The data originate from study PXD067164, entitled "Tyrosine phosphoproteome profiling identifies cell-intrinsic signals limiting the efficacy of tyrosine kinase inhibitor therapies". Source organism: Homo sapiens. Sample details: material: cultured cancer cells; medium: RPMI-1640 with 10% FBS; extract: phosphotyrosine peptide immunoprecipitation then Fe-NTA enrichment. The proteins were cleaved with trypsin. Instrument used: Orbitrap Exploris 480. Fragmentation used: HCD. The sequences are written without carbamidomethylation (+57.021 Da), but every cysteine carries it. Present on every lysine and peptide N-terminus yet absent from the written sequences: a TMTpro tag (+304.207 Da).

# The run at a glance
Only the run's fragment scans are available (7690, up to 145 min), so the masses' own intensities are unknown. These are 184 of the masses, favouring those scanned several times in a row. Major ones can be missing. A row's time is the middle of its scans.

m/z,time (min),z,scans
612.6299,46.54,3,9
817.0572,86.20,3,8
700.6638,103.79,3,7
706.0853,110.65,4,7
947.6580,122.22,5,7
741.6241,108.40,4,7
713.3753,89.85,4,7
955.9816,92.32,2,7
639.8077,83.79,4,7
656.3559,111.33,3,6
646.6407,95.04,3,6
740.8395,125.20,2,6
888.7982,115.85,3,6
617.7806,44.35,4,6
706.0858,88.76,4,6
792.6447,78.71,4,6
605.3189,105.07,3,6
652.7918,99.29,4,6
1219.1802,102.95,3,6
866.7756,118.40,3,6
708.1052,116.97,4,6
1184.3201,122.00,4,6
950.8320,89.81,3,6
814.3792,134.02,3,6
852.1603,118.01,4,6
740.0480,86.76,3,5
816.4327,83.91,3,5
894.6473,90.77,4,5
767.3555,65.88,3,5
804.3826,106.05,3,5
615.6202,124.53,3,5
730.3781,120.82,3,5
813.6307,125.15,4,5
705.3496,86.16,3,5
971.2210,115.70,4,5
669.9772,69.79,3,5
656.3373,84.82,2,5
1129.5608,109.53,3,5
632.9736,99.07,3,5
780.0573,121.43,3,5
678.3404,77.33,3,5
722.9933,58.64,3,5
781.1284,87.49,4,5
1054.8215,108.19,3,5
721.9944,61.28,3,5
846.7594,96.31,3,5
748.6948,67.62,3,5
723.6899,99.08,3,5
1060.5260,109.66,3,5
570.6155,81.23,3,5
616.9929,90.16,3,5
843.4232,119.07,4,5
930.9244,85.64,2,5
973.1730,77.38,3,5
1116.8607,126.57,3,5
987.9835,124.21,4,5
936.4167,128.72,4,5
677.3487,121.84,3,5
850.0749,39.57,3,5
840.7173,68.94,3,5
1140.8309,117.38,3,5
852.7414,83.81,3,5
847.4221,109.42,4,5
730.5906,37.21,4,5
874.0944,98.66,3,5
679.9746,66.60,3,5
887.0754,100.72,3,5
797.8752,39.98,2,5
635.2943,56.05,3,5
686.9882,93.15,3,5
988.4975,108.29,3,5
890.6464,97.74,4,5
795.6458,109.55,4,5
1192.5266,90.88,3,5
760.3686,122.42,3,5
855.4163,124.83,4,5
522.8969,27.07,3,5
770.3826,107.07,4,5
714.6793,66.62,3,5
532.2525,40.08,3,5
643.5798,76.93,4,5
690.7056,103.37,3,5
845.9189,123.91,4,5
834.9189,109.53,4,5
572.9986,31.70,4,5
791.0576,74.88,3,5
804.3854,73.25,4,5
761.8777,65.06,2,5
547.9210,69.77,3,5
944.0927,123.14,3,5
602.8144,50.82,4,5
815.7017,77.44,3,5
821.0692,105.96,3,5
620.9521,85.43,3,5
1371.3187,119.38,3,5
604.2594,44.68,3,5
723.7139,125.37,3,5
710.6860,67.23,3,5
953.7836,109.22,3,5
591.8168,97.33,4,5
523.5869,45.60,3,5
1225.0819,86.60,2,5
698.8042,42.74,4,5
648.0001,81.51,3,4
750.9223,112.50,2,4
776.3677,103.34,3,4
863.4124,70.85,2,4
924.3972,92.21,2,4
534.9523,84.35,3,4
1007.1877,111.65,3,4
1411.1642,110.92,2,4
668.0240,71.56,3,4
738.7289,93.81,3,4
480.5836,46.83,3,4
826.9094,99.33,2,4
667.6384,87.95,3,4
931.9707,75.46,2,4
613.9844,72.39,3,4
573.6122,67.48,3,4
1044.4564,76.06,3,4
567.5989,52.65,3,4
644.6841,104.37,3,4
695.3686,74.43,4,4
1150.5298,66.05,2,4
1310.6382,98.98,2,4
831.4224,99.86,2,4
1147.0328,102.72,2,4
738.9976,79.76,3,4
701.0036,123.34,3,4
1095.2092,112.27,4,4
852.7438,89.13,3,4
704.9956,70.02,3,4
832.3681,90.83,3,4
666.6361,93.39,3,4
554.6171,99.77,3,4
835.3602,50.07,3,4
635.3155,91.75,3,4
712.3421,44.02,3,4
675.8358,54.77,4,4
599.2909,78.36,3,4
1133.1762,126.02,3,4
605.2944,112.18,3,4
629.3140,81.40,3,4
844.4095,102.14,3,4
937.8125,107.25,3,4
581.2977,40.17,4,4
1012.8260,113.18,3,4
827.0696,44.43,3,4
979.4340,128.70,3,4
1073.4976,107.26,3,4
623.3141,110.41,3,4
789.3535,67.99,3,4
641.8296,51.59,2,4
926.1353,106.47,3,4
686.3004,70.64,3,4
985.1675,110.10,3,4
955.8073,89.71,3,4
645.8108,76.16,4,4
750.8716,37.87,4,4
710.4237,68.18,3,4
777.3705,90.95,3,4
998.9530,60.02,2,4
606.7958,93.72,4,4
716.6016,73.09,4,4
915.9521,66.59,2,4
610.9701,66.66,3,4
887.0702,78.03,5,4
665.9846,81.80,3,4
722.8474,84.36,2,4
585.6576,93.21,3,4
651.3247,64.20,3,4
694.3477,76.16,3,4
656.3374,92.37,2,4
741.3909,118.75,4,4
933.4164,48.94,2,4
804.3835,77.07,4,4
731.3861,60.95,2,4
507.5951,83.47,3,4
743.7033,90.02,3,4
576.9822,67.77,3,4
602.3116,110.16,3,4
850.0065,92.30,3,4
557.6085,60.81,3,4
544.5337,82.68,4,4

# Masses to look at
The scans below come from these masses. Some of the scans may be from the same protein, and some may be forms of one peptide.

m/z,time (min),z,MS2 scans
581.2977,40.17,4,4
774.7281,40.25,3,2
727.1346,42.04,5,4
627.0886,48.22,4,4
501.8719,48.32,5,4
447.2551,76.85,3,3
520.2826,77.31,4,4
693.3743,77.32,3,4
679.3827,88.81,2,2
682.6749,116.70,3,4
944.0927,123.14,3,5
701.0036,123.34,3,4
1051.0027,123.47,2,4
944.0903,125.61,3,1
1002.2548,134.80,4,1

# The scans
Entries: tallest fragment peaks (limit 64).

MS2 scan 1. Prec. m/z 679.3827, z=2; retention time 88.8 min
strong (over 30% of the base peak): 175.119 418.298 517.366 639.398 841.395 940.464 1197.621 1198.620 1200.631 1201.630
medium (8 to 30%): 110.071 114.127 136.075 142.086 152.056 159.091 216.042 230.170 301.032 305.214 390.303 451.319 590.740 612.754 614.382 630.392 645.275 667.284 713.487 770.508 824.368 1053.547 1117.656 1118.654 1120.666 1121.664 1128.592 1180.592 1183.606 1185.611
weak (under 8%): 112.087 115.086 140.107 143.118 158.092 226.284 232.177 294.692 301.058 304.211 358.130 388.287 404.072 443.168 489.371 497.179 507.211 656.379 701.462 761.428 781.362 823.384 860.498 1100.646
Peak annotations: 112.087 imm. R-NH3 | 136.075 imm. Y | 158.092 y1-NH3+ | 175.119 y1+ | 216.042 imm. Y(ph) | 305.214 tag ion | 390.303 a1+ | 418.298 b1+ | 489.371 a2+ | 497.179 int(PVGY[+79.9663]) | 517.366 b2+ | 630.392 prec-H3PO4++ | 645.275 y5+ | 667.284 int(PVGY[+79.9663]GI) | 713.487 b4+ | 770.508 b5+ | 824.368 y7-NH3+ | 841.395 y7+ | 940.464 y8+
Assignment: LVPVGY[+79.9663]GIR, probability 0.99

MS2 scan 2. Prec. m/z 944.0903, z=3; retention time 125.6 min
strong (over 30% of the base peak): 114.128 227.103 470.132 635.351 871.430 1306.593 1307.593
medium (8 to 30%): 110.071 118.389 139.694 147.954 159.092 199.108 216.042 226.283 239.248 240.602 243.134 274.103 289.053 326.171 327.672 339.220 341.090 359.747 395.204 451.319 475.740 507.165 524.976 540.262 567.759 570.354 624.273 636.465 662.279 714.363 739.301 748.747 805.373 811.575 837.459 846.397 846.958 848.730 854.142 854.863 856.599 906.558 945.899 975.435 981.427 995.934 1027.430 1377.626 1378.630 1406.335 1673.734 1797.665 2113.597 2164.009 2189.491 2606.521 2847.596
Peak annotations: 216.042 imm. Y(ph) | 395.204 y3+ | 624.273 y5+ | 739.301 y6+ | 871.430 b5+ | 981.427 y8+ | 1306.593 y11+ | 1307.593 y11+ 13C | 1377.626 y12+ | 1378.630 y12+ 13C
Assignment: TFCGTPEY[+79.9663]LAPEVLEDNDYGR, probability 0.85

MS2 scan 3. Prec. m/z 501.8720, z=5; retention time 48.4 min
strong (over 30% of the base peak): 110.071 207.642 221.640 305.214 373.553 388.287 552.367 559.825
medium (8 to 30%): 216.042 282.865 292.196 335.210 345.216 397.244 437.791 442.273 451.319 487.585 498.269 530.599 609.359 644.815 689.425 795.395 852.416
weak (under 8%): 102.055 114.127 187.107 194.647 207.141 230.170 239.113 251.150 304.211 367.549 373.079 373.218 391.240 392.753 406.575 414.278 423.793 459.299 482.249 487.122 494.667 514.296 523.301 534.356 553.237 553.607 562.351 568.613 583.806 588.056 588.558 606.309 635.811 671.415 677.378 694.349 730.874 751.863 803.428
Peak annotations: 102.055 imm. E | 110.071 imm. H | 216.042 imm. Y(ph) | 221.640 b1++ | 239.113 int(HT) | 251.150 int(LH) | 292.196 b2+++ | 305.214 tag ion | 335.210 b3+++ | 345.216 y3++ | 373.079 int(Y[+79.9663]E) | 373.553 b4+++ | 392.753 y4-H2O++ | 406.575 b5+++ | 414.278 a1+ | 437.791 b2++ | 442.273 b1+ | 451.319 y1+ | 487.122 int(Y[+79.9663]EN) | 487.585 b6+++ | 498.269 prec-H2O^5 | 514.296 y6-H2O++ | 523.301 y6++ | 530.599 b7+++ | 534.356 y2-H2O+ | 552.367 y2+ | 559.825 b4++ | 562.351 int(KE) | 568.613 b8+++ | 606.309 b9+++ | 609.359 b5++ | 635.811 y7-H2O++ | 644.815 y7++ | 671.415 y3-H2O+ | 677.378 int(KED) | 689.425 y3+ | 694.349 y8++ | 730.874 b6++ | 751.863 y9++ | 795.395 b7++ | 852.416 b8++
Assignment: HKEDVY[+79.9663]ENLHTK, probability 0.99

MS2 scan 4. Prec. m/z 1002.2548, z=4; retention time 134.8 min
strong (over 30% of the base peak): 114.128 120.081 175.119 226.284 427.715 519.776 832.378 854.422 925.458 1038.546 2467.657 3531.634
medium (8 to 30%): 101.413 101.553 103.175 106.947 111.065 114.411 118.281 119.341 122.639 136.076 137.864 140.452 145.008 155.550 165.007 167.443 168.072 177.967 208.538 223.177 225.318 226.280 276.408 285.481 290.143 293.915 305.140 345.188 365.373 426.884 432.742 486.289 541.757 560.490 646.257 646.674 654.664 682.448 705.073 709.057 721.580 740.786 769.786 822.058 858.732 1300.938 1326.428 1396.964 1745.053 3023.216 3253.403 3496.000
Peak annotations: 120.081 imm. F | 136.076 imm. Y | 175.119 y1+ | 854.422 b5+ | 925.458 b6+ | 1038.546 b7+
Assignment: TAFDDAIAELDTLNEDSY[+79.9663]KDSTLIM[+15.9949]QLLR, probability 0.60

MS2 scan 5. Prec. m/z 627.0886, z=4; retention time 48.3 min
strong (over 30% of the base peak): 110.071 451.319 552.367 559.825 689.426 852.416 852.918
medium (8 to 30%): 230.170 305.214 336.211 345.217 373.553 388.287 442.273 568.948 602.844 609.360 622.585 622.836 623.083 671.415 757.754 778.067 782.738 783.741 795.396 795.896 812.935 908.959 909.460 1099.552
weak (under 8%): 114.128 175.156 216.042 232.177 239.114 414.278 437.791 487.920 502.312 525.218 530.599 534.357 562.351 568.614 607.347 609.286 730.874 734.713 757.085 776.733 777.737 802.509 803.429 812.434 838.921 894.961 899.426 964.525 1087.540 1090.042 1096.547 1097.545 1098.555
The same neutral mass as scan 3, in a different charge state and at about the same time. Recurring here: that scan's b7++, b7+++, b8++, b8+++, y1+, y2+, y3+ and y3++.
Peak annotations: 110.071 imm. H | 216.042 imm. Y(ph) | 239.114 int(HT) | 305.214 tag ion | 336.211 y3-H2O++ | 345.217 y3++ | 373.553 b4+++ | 414.278 a1+ | 437.791 b2++ | 442.273 b1+ | 451.319 y1+ | 502.312 b3++ | 530.599 b7+++ | 534.357 y2-H2O+ | 552.367 y2+ | 559.825 b4++ | 562.351 int(KE) | 568.614 b8+++ | 568.948 b8+++ 13C | 609.360 b5++ | 622.585 prec-H2O++++ | 622.836 prec-NH3++++ | 623.083 prec-NH3++++ 13C | 671.415 y3-H2O+ | 689.426 y3+ | 730.874 b6++ | 795.396 b7++ | 795.896 b7++ 13C | 802.509 y4+ | 852.416 b8++ | 852.918 b8++ 13C | 908.959 b9++
Assignment: HKEDVY[+79.9663]ENLHTK, probability 0.99

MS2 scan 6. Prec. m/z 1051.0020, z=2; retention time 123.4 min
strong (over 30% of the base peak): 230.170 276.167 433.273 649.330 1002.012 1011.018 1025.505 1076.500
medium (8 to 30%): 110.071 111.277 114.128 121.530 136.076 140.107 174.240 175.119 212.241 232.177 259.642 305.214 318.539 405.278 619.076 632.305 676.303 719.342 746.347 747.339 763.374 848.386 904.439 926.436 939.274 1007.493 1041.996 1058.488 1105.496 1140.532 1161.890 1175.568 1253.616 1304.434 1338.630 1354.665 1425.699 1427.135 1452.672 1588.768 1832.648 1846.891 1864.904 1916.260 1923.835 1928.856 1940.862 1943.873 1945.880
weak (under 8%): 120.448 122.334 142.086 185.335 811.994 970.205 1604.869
Peak annotations: 136.076 imm. Y | 175.119 y1+ | 276.167 y2+ | 305.214 tag ion | 405.278 a1+ | 433.273 b1+ | 632.305 y5-NH3+ | 649.330 y5+ | 676.303 b2+ | 719.342 a3+ | 746.347 y6-NH3+ | 747.339 b3+ | 763.374 y6+ | 848.386 b4+ | 926.436 y7+ | 1002.012 prec-H3PO4++ | 1007.493 y8-H2O+ | 1025.505 y8+ | 1041.996 prec-H2O++ | 1058.488 b6-H2O+ | 1076.500 b6+ | 1140.532 y9+ | 1175.568 b7+ | 1253.616 y10+ | 1338.630 b8+ | 1354.665 y11+ | 1425.699 y12+ | 1452.672 b9+
Assignment: QY[+79.9663]ATLDVYNPFETR, probability 0.99

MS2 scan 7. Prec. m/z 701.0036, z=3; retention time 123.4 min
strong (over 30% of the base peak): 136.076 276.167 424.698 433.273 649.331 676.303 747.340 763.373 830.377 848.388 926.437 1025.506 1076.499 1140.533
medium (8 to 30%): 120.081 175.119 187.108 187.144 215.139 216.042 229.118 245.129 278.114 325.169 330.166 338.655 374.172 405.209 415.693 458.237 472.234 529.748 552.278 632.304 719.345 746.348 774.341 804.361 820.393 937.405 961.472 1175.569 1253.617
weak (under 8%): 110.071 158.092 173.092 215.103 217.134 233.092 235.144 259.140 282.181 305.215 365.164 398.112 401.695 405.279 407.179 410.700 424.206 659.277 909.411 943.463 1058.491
Same neutral mass as scan 6, at another charge and at about the same time. The peaks in common include scan 6's y1+, y2+, y5+, y6+, y7+, y8+, y9+ and y10+.
Peak annotations: 120.081 imm. F | 136.076 imm. Y | 158.092 y1-NH3+ | 173.092 int(AT) | 175.119 y1+ | 187.108 int(DV-CO) | 187.144 int(TL-CO) | 215.103 int(DV) | 215.139 int(TL) | 216.042 imm. Y(ph) | 217.134 int(PF-CO) | 229.118 int(LD) | 245.129 int(PF) | 259.140 y2-NH3+ | 276.167 y2+ | 278.114 int(YN) | 305.215 tag ion | 325.169 y5++ | 330.166 int(TLD) | 374.172 int(PFE) | 405.209 y3+ | 405.279 a1+ | 433.273 b1+ | 552.278 y4+ | 632.304 y5-NH3+ | 649.331 y5+ | 659.277 b2-NH3+ | 676.303 b2+ | 719.345 a3+ | 746.348 y6-NH3+ | 747.340 b3+ | 763.373 y6+ | 820.393 a4+ | 830.377 b4-H2O+ | 848.388 b4+ | 909.411 y7-NH3+ | 926.437 y7+ | 943.463 b5-H2O+ | 961.472 b5+ | 1025.506 y8+ | 1058.491 b6-H2O+ | 1076.499 b6+ | 1140.533 y9+ | 1175.569 b7+ | 1253.617 y10+
Assignment: QY[+79.9663]ATLDVYNPFETR, probability 0.99

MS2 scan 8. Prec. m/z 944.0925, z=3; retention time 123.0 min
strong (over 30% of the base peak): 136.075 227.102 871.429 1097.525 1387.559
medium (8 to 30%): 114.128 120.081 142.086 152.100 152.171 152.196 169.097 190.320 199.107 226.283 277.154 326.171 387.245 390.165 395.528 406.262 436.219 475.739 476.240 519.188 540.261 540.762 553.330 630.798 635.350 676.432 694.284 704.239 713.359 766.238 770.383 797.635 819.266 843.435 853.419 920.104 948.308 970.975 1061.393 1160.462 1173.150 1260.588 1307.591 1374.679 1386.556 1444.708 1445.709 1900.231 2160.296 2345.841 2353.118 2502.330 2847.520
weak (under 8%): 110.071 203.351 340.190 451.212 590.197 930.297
Peak annotations: 120.081 imm. F | 136.075 imm. Y | 326.171 int(PEV) | 390.165 int(PEY) | 406.262 b1+ | 553.330 b2+ | 590.197 y4+ | 704.239 y5+ | 713.359 b3+ | 770.383 b4+ | 819.266 y6+ | 843.435 a5+ | 853.419 b5-H2O+ | 871.429 b5+ | 930.297 y7-H2O+ | 948.308 y7+ | 1061.393 y8+ | 1097.525 b7+ | 1160.462 y9+ | 1260.588 b8+ | 1386.556 y11+ | 1444.708 b10+ | 1445.709 b10+ 13C
Assignment: TFCGTPEYLAPEVLEDNDY[+79.9663]GR, probability 0.99

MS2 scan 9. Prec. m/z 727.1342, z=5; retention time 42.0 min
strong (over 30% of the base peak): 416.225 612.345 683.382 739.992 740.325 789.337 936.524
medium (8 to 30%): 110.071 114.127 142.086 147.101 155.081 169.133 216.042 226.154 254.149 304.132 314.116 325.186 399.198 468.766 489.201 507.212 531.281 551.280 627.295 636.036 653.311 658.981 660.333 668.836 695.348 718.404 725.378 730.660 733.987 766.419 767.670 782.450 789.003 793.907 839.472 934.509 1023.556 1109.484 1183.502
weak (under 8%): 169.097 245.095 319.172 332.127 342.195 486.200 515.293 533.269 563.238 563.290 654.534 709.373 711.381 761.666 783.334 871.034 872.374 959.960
Peak annotations: 110.071 imm. H | 155.081 int(PG) | 169.097 int(AP) | 216.042 imm. Y(ph) | 245.095 int(M[+15.9949]P) | 254.149 int(PGV) | 314.116 int(PM[+15.9949]S-H2O) | 319.172 y3+ | 325.186 int(PGVA) | 332.127 int(PM[+15.9949]S) | 342.195 y7++ | 399.198 y4-NH3+ | 416.225 y4+ | 468.766 y10++ | 486.200 int(PM[+15.9949]SPG) | 515.293 y5+ | 531.281 b7++ | 563.290 b13+++ | 612.345 y6+ | 658.981 b16+++ | 668.836 b10++ | 683.382 y7+ | 725.378 b11++ | 739.992 b17+++ | 740.325 b17+++ 13C | 782.450 y8+ | 789.003 b18+++ | 793.907 b12++ | 839.472 y9+ | 936.524 y10+ | 1023.556 y11+ | 1109.484 b17++
Assignment: GGHHRPDSSTLHTDDGY[+79.9663]M[+15.9949]PM[+15.9949]SPGVAPVPSGR, probability 0.95

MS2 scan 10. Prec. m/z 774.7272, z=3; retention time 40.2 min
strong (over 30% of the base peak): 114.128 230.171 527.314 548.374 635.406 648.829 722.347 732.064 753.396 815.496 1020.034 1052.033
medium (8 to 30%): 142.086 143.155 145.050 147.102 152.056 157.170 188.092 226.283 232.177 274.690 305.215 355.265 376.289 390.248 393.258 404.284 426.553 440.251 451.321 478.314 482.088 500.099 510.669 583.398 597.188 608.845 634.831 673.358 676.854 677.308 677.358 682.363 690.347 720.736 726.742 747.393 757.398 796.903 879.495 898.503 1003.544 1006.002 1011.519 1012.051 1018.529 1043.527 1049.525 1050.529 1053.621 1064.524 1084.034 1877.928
Peak annotations: 274.690 y2++ | 305.215 tag ion | 440.251 y5++ | 451.321 y1+ | 527.314 b5++ | 548.374 y2+ | 635.406 y3+ | 648.829 b6++ | 722.347 b7++ | 753.396 prec-CH4SO+++ | 815.496 y5-CH4SO+ | 879.495 y5+ | 1053.621 b5+
Assignment: KGSGDY[+79.9663]M[+15.9949]PM[+15.9949]SPK, probability 0.99

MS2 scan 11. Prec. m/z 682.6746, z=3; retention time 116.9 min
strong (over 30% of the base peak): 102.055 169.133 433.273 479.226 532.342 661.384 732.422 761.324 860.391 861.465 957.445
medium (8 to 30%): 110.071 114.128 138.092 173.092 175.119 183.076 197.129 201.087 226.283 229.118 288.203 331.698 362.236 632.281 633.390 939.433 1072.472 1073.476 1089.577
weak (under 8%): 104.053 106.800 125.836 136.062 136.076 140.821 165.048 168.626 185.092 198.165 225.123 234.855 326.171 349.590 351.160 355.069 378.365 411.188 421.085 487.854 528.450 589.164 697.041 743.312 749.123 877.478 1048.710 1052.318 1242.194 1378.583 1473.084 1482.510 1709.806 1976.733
Peak annotations: 102.055 imm. E | 136.076 imm. Y | 169.133 int(PV-CO) | 173.092 int(EA-CO) | 175.119 y1+ | 183.076 int(EA-H2O) | 197.129 int(PV) | 201.087 int(EA) | 229.118 int(VE) | 288.203 y2+ | 326.171 int(LDP) | 362.236 b1+ | 433.273 b2+ | 479.226 y7++ | 532.342 b3+ | 632.281 y4+ | 633.390 a4+ | 661.384 b4+ | 732.422 b5+ | 743.312 y5-H2O+ | 761.324 y5+ | 860.391 y6+ | 861.465 b6+ | 939.433 y7-H2O+ | 957.445 y7+ | 1072.472 y8+ | 1073.476 y8+ 13C | 1089.577 b8+
Assignment: GAVEAELDPVEY[+79.9663]TLR, probability 0.99

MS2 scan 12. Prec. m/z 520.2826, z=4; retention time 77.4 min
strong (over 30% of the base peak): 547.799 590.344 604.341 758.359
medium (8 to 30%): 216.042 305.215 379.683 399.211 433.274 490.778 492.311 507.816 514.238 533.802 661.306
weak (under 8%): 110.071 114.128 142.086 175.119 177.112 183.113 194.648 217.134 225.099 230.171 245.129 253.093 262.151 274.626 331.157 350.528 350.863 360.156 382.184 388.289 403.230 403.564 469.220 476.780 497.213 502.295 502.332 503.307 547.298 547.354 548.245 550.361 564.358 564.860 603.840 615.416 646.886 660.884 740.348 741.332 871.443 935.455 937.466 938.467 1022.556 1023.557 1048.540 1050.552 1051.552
Peak annotations: 110.071 imm. H | 175.119 y1+ | 216.042 imm. Y(ph) | 217.134 int(PF-CO) | 225.099 int(HS) | 245.129 int(PF) | 253.093 int(DH) | 262.151 y2+ | 305.215 tag ion | 331.157 y5++ | 360.156 int(PFD) | 379.683 y6++ | 382.184 y3-NH3+ | 399.211 y3+ | 490.778 b2++ | 497.213 y4-NH3+ | 514.238 y4+ | 547.354 int(KN) | 547.799 b3++ | 548.245 b1+ | 604.341 b4++ | 660.884 b5++ | 661.306 y5+ | 740.348 y6-H2O+ | 741.332 y6-NH3+ | 758.359 y6+ | 871.443 y7+
Assignment: Y[+79.9663]KNILPFDHSR, probability 0.99

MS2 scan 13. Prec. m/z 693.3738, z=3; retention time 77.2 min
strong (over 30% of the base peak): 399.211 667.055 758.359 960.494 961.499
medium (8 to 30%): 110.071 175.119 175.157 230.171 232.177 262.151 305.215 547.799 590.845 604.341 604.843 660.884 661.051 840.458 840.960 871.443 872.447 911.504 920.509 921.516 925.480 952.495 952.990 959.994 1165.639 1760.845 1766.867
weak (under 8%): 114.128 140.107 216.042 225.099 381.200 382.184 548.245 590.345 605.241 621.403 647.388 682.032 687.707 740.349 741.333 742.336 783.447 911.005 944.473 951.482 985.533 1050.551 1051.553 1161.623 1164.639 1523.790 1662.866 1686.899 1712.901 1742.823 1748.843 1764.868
The same neutral mass as scan 12, in a different charge state and at about the same time. Shared peaks include scan 12's b3++, b4++, b5++, y1+, y2+, y3+, y6+ and y7+.
Peak annotations: 110.071 imm. H | 175.119 y1+ | 216.042 imm. Y(ph) | 262.151 y2+ | 305.215 tag ion | 381.200 y3-H2O+ | 382.184 y3-NH3+ | 399.211 y3+ | 547.799 b3++ | 548.245 b1+ | 604.341 b4++ | 604.843 b4++ 13C | 660.884 b5++ | 687.707 prec-NH3+++ | 740.349 y6-H2O+ | 741.333 y6-NH3+ | 758.359 y6+ | 840.458 b8++ | 840.960 b8++ 13C | 871.443 y7+ | 872.447 y7+ 13C | 952.495 b10++ | 952.990 b10++ 13C
Assignment: Y[+79.9663]KNILPFDHSR, probability 0.99

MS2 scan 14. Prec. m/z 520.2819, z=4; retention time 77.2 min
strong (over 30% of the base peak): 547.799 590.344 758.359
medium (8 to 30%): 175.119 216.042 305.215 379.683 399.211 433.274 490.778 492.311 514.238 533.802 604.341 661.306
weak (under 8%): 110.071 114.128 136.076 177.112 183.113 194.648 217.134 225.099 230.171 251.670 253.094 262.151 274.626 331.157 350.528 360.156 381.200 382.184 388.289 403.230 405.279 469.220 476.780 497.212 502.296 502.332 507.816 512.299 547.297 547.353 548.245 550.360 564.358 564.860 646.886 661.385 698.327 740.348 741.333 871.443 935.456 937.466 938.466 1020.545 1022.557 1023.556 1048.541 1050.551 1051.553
Same neutral mass as scan 13, in a different charge state and at about the same time. Shared peaks include scan 13's b1+, b3++, b4++, y1+, y2+, y3+, y6+ and y7+.
Peak annotations: 110.071 imm. H | 136.076 imm. Y | 175.119 y1+ | 216.042 imm. Y(ph) | 225.099 int(HS) | 253.094 int(DH) | 262.151 y2+ | 305.215 tag ion | 331.157 y5++ | 360.156 int(PFD) | 379.683 y6++ | 381.200 y3-H2O+ | 382.184 y3-NH3+ | 399.211 y3+ | 490.778 b2++ | 497.212 y4-NH3+ | 514.238 y4+ | 547.353 int(KN) | 547.799 b3++ | 548.245 b1+ | 604.341 b4++ | 661.306 y5+ | 740.348 y6-H2O+ | 741.333 y6-NH3+ | 758.359 y6+ | 871.443 y7+
Assignment: Y[+79.9663]KNILPFDHSR, probability 0.99

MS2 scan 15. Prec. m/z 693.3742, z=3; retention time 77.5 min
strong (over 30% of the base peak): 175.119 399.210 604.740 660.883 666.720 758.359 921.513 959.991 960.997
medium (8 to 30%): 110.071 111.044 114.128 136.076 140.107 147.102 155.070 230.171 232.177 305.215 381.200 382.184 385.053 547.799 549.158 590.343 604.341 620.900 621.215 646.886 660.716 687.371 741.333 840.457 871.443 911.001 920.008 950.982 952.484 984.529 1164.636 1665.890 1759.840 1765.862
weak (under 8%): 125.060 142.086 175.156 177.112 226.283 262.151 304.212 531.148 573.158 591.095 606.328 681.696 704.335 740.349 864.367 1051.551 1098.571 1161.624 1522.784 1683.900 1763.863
The same neutral mass as scan 12, at another charge and at about the same time. Recurring here: scan 12's b3++, b4++, b5++, y1+, y2+, y3+, y6+ and y7+.
Peak annotations: 110.071 imm. H | 136.076 imm. Y | 175.119 y1+ | 262.151 y2+ | 305.215 tag ion | 381.200 y3-H2O+ | 382.184 y3-NH3+ | 399.210 y3+ | 547.799 b3++ | 604.341 b4++ | 660.716 prec-H3PO4+++ | 660.883 b5++ | 687.371 prec-H2O+++ | 740.349 y6-H2O+ | 741.333 y6-NH3+ | 758.359 y6+ | 840.457 b8++ | 871.443 y7+ | 984.529 y8+ | 1098.571 y9+
Assignment: Y[+79.9663]KNILPFDHSR, probability 0.99

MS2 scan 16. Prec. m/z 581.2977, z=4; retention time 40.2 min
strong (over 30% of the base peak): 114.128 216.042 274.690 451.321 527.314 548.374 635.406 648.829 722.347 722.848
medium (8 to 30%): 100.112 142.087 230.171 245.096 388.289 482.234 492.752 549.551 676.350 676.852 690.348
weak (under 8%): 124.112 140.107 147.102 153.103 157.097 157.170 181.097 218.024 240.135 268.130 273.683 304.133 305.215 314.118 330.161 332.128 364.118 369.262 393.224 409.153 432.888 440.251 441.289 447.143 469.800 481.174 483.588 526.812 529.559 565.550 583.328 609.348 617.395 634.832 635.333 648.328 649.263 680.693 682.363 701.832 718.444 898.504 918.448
Same neutral mass as scan 10, in a different charge state and at about the same time. Recurring here: scan 10's b5++, b6++, b7++, y1+, y2+, y2++, y3+ and y5++.
Peak annotations: 216.042 imm. Y(ph) | 245.096 int(M[+15.9949]P) | 274.690 y2++ | 305.215 tag ion | 314.118 int(PM[+15.9949]S-H2O) | 332.128 int(PM[+15.9949]S) | 369.262 b1++ | 440.251 y5++ | 441.289 b3++ | 451.321 y1+ | 469.800 b4++ | 527.314 b5++ | 548.374 y2+ | 617.395 y3-H2O+ | 635.406 y3+ | 648.829 b6++ | 718.444 y4-CH4SO+ | 722.347 b7++ | 722.848 b7++ 13C
Assignment: KGSGDY[+79.9663]M[+15.9949]PM[+15.9949]SPK, probability 0.99

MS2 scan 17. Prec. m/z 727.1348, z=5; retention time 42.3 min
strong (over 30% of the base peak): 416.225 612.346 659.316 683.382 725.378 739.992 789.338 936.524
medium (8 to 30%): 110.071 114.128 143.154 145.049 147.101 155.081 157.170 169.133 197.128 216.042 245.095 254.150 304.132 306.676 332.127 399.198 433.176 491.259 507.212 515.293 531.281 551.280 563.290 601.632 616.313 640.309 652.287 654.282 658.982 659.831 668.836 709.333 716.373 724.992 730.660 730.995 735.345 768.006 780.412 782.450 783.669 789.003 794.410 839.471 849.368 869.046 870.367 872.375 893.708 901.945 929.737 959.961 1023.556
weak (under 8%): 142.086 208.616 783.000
Same precursor as scan 9 and at about the same time. Recurring here: that scan's y4+, y5+, y6+, y7+, y8+, y9+, y10+ and y11+.
Peak annotations: 110.071 imm. H | 155.081 int(PG) | 169.133 int(PV-CO) | 197.128 int(PV) | 208.616 y4++ | 216.042 imm. Y(ph) | 245.095 int(M[+15.9949]P) | 254.150 int(PGV) | 306.676 y6++ | 332.127 int(PM[+15.9949]S) | 399.198 y4-NH3+ | 416.225 y4+ | 515.293 y5+ | 531.281 b7++ | 563.290 b13+++ | 601.632 b14+++ | 612.346 y6+ | 658.982 b16+++ | 659.316 b16+++ 13C | 659.831 b10-H2O++ | 668.836 b10++ | 683.382 y7+ | 716.373 b11-H2O++ | 725.378 b11++ | 739.992 b17+++ | 782.450 y8+ | 789.003 b18+++ | 789.338 b18+++ 13C | 839.471 y9+ | 870.367 b20+++ | 901.945 b14++ | 936.524 y10+ | 1023.556 y11+
Assignment: GGHHRPDSSTLHTDDGY[+79.9663]M[+15.9949]PM[+15.9949]SPGVAPVPSGR, probability 0.95

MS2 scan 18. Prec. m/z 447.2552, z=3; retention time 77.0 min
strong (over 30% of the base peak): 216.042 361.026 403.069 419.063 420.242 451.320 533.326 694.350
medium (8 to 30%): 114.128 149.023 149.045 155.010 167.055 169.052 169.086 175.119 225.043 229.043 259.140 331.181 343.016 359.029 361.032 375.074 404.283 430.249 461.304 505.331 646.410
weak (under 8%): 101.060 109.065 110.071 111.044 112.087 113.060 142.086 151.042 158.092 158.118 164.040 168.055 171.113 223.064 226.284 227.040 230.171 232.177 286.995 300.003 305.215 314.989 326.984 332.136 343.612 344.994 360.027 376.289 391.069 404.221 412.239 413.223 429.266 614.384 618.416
Peak annotations: no ion series assigned
Assignment: not identified

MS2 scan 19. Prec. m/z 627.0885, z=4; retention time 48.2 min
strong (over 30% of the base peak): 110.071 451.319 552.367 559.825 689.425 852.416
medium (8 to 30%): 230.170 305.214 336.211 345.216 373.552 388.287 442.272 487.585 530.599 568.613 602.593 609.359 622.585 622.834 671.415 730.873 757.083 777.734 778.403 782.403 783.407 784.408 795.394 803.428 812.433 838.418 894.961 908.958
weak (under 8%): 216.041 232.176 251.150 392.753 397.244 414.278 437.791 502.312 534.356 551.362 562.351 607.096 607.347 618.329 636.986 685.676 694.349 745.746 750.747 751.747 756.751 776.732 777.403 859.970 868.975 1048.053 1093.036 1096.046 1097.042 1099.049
Same precursor as scan 5 and at about the same time. The peaks in common include scan 5's b7+++, b8++, b8+++, b9++, y1+, y2+, y3+ and y3++.
Peak annotations: 110.071 imm. H | 216.041 imm. Y(ph) | 251.150 int(LH) | 305.214 tag ion | 336.211 y3-H2O++ | 345.216 y3++ | 373.552 b4+++ | 392.753 y4-H2O++ | 414.278 a1+ | 437.791 b2++ | 442.272 b1+ | 451.319 y1+ | 487.585 b6+++ | 502.312 b3++ | 530.599 b7+++ | 534.356 y2-H2O+ | 552.367 y2+ | 559.825 b4++ | 562.351 int(KE) | 568.613 b8+++ | 602.593 prec-H3PO4++++ | 609.359 b5++ | 622.585 prec-H2O++++ | 622.834 prec-NH3++++ | 671.415 y3-H2O+ | 685.676 b11+++ | 689.425 y3+ | 694.349 y8++ | 730.873 b6++ | 795.394 b7++ | 852.416 b8++ | 908.958 b9++
Assignment: HKEDVY[+79.9663]ENLHTK, probability 0.99

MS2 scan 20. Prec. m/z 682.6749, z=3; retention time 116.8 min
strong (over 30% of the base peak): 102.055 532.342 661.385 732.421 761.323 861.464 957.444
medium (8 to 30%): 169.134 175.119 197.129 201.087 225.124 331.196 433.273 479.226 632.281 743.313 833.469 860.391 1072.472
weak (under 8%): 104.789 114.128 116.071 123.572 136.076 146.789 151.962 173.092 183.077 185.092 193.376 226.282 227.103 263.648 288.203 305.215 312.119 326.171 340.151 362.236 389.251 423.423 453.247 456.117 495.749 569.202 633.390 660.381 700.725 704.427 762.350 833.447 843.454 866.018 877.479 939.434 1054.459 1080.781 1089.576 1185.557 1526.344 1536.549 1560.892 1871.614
The same precursor as scan 11 and at about the same time. Recurring here: scan 11's y1+, y2+, y4+, y5+, y6+, y7+, y7++ and y8+.
Peak annotations: 102.055 imm. E | 136.076 imm. Y | 169.134 int(PV-CO) | 173.092 int(EA-CO) | 175.119 y1+ | 183.077 int(EA-H2O) | 197.129 int(PV) | 201.087 int(EA) | 288.203 y2+ | 305.215 tag ion | 326.171 int(LDP) | 362.236 b1+ | 389.251 y3+ | 433.273 b2+ | 479.226 y7++ | 532.342 b3+ | 569.202 int(PVEY[+79.9663]) | 632.281 y4+ | 633.390 a4+ | 661.385 b4+ | 704.427 a5+ | 732.421 b5+ | 743.313 y5-H2O+ | 761.323 y5+ | 833.469 a6+ | 843.454 b6-H2O+ | 860.391 y6+ | 861.464 b6+ | 939.434 y7-H2O+ | 957.444 y7+ | 1054.459 y8-H2O+ | 1072.472 y8+ | 1089.576 b8+ | 1185.557 y9+
Assignment: GAVEAELDPVEY[+79.9663]TLR, probability 0.99

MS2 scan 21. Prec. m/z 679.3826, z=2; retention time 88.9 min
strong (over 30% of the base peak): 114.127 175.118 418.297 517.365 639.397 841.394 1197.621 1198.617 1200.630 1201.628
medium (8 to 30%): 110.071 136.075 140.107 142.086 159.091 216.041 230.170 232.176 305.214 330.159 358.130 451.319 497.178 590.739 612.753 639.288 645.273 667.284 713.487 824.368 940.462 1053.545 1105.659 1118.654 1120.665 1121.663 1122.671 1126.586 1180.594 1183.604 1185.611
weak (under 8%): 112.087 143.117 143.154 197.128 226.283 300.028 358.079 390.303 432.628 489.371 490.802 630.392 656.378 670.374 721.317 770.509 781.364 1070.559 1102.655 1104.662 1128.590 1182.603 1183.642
Same precursor as scan 1 and at about the same time. Recurring here: scan 1's b1+, b2+, b4+, b5+, y1+, y5+, y7+ and y8+.
Peak annotations: 112.087 imm. R-NH3 | 136.075 imm. Y | 175.118 y1+ | 216.041 imm. Y(ph) | 305.214 tag ion | 358.079 int(GY[+79.9663]G) | 390.303 a1+ | 418.297 b1+ | 489.371 a2+ | 497.178 int(PVGY[+79.9663]) | 517.365 b2+ | 630.392 prec-H3PO4++ | 645.273 y5+ | 667.284 int(PVGY[+79.9663]GI) | 670.374 prec-H2O++ | 713.487 b4+ | 770.509 b5+ | 824.368 y7-NH3+ | 841.394 y7+ | 940.462 y8+ | 1070.559 b7+ | 1183.642 b8+
Assignment: LVPVGY[+79.9663]GIR, probability 0.99

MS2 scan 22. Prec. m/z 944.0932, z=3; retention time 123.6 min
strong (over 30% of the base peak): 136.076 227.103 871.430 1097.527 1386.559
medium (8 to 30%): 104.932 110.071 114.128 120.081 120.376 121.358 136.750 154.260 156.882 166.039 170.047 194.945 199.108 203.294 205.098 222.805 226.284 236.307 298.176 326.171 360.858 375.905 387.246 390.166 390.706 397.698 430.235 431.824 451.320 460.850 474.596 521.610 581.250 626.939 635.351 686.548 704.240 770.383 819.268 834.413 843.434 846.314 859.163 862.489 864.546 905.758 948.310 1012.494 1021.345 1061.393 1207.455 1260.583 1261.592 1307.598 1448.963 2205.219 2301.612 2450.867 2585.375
The same precursor as scan 8. Recurring here: scan 8's b5+, b7+, b8+, y5+, y6+, y7+, y8+ and y11+.
Peak annotations: 120.081 imm. F | 136.076 imm. Y | 326.171 int(PEV) | 390.166 int(PEY) | 704.240 y5+ | 770.383 b4+ | 819.268 y6+ | 843.434 a5+ | 871.430 b5+ | 948.310 y7+ | 1061.393 y8+ | 1097.527 b7+ | 1260.583 b8+ | 1261.592 b8+ 13C | 1386.559 y11+
Assignment: TFCGTPEYLAPEVLEDNDY[+79.9663]GR, probability 0.90

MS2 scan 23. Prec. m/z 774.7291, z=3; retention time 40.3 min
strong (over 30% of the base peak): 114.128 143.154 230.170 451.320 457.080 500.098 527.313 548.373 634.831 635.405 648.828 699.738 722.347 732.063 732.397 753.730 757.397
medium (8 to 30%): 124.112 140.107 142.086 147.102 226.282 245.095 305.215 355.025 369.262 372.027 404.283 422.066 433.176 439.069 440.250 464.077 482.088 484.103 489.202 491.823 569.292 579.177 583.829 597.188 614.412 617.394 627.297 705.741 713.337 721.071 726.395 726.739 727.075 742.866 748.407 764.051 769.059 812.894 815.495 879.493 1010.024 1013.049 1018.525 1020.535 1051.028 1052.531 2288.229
The same neutral mass as scan 16, at another charge and at about the same time. The peaks in common include scan 16's b1++, b5++, b6++, b7++, y1+, y2+, y3+ and y5++.
Peak annotations: 305.215 tag ion | 369.262 b1++ | 440.250 y5++ | 451.320 y1+ | 527.313 b5++ | 548.373 y2+ | 617.394 y3-H2O+ | 635.405 y3+ | 648.828 b6++ | 713.337 b7-H2O++ | 722.347 b7++ | 769.059 prec-NH3+++ | 815.495 y5-CH4SO+ | 879.493 y5+
Assignment: KGSGDY[+79.9663]M[+15.9949]PM[+15.9949]SPK, probability 0.99

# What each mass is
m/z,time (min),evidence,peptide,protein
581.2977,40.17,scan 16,KGSGDY[+79.9663]M[+15.9949]PM[+15.9949]SPK,IRS1
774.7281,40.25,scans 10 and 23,KGSGDY[+79.9663]M[+15.9949]PM[+15.9949]SPK,IRS1
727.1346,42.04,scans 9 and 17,GGHHRPDSSTLHTDDGY[+79.9663]M[+15.9949]PM[+15.9949]SPGVAPVPSGR,IRS1
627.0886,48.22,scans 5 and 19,HKEDVY[+79.9663]ENLHTK,PTPN6
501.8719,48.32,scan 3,HKEDVY[+79.9663]ENLHTK,PTPN6
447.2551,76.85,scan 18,not assigned,-
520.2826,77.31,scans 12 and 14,Y[+79.9663]KNILPFDHSR,PTPN6
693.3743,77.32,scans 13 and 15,Y[+79.9663]KNILPFDHSR,PTPN6
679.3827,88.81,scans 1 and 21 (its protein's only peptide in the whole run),LVPVGY[+79.9663]GIR,EEF1D (rests on one peptide)
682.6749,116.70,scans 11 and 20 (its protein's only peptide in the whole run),GAVEAELDPVEY[+79.9663]TLR,POP7 (rests on one peptide)
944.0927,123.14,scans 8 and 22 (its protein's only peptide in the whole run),TFCGTPEYLAPEVLEDNDY[+79.9663]GR,AKT2 (or a close relative) (rests on one peptide)
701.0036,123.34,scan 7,QY[+79.9663]ATLDVYNPFETR,SCAMP3
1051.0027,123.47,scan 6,QY[+79.9663]ATLDVYNPFETR,SCAMP3
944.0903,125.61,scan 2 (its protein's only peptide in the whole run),TFCGTPEY[+79.9663]LAPEVLEDNDYGR,AKT2 (or a close relative) (rests on one peptide)
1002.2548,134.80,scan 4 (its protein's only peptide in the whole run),TAFDDAIAELDTLNEDSY[+79.9663]KDSTLIM[+15.9949]QLLR (uncertain),"YWHAG, if the peptide is right (rests on one peptide)"

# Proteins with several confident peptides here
- Scans 3, 5, 12, 13, 14, 15 and 19: 2 peptides of Tyrosine-protein phosphatase non-receptor type 6 (PTPN6, P29350). These scans cover residues 276-286 and 559-570 of its 595 residues.
- Scans 9, 10, 16, 17 and 23: 2 peptides of Insulin receptor substrate 1 (IRS1, P35568). These scans cover residues 596-638 of its 1242 residues.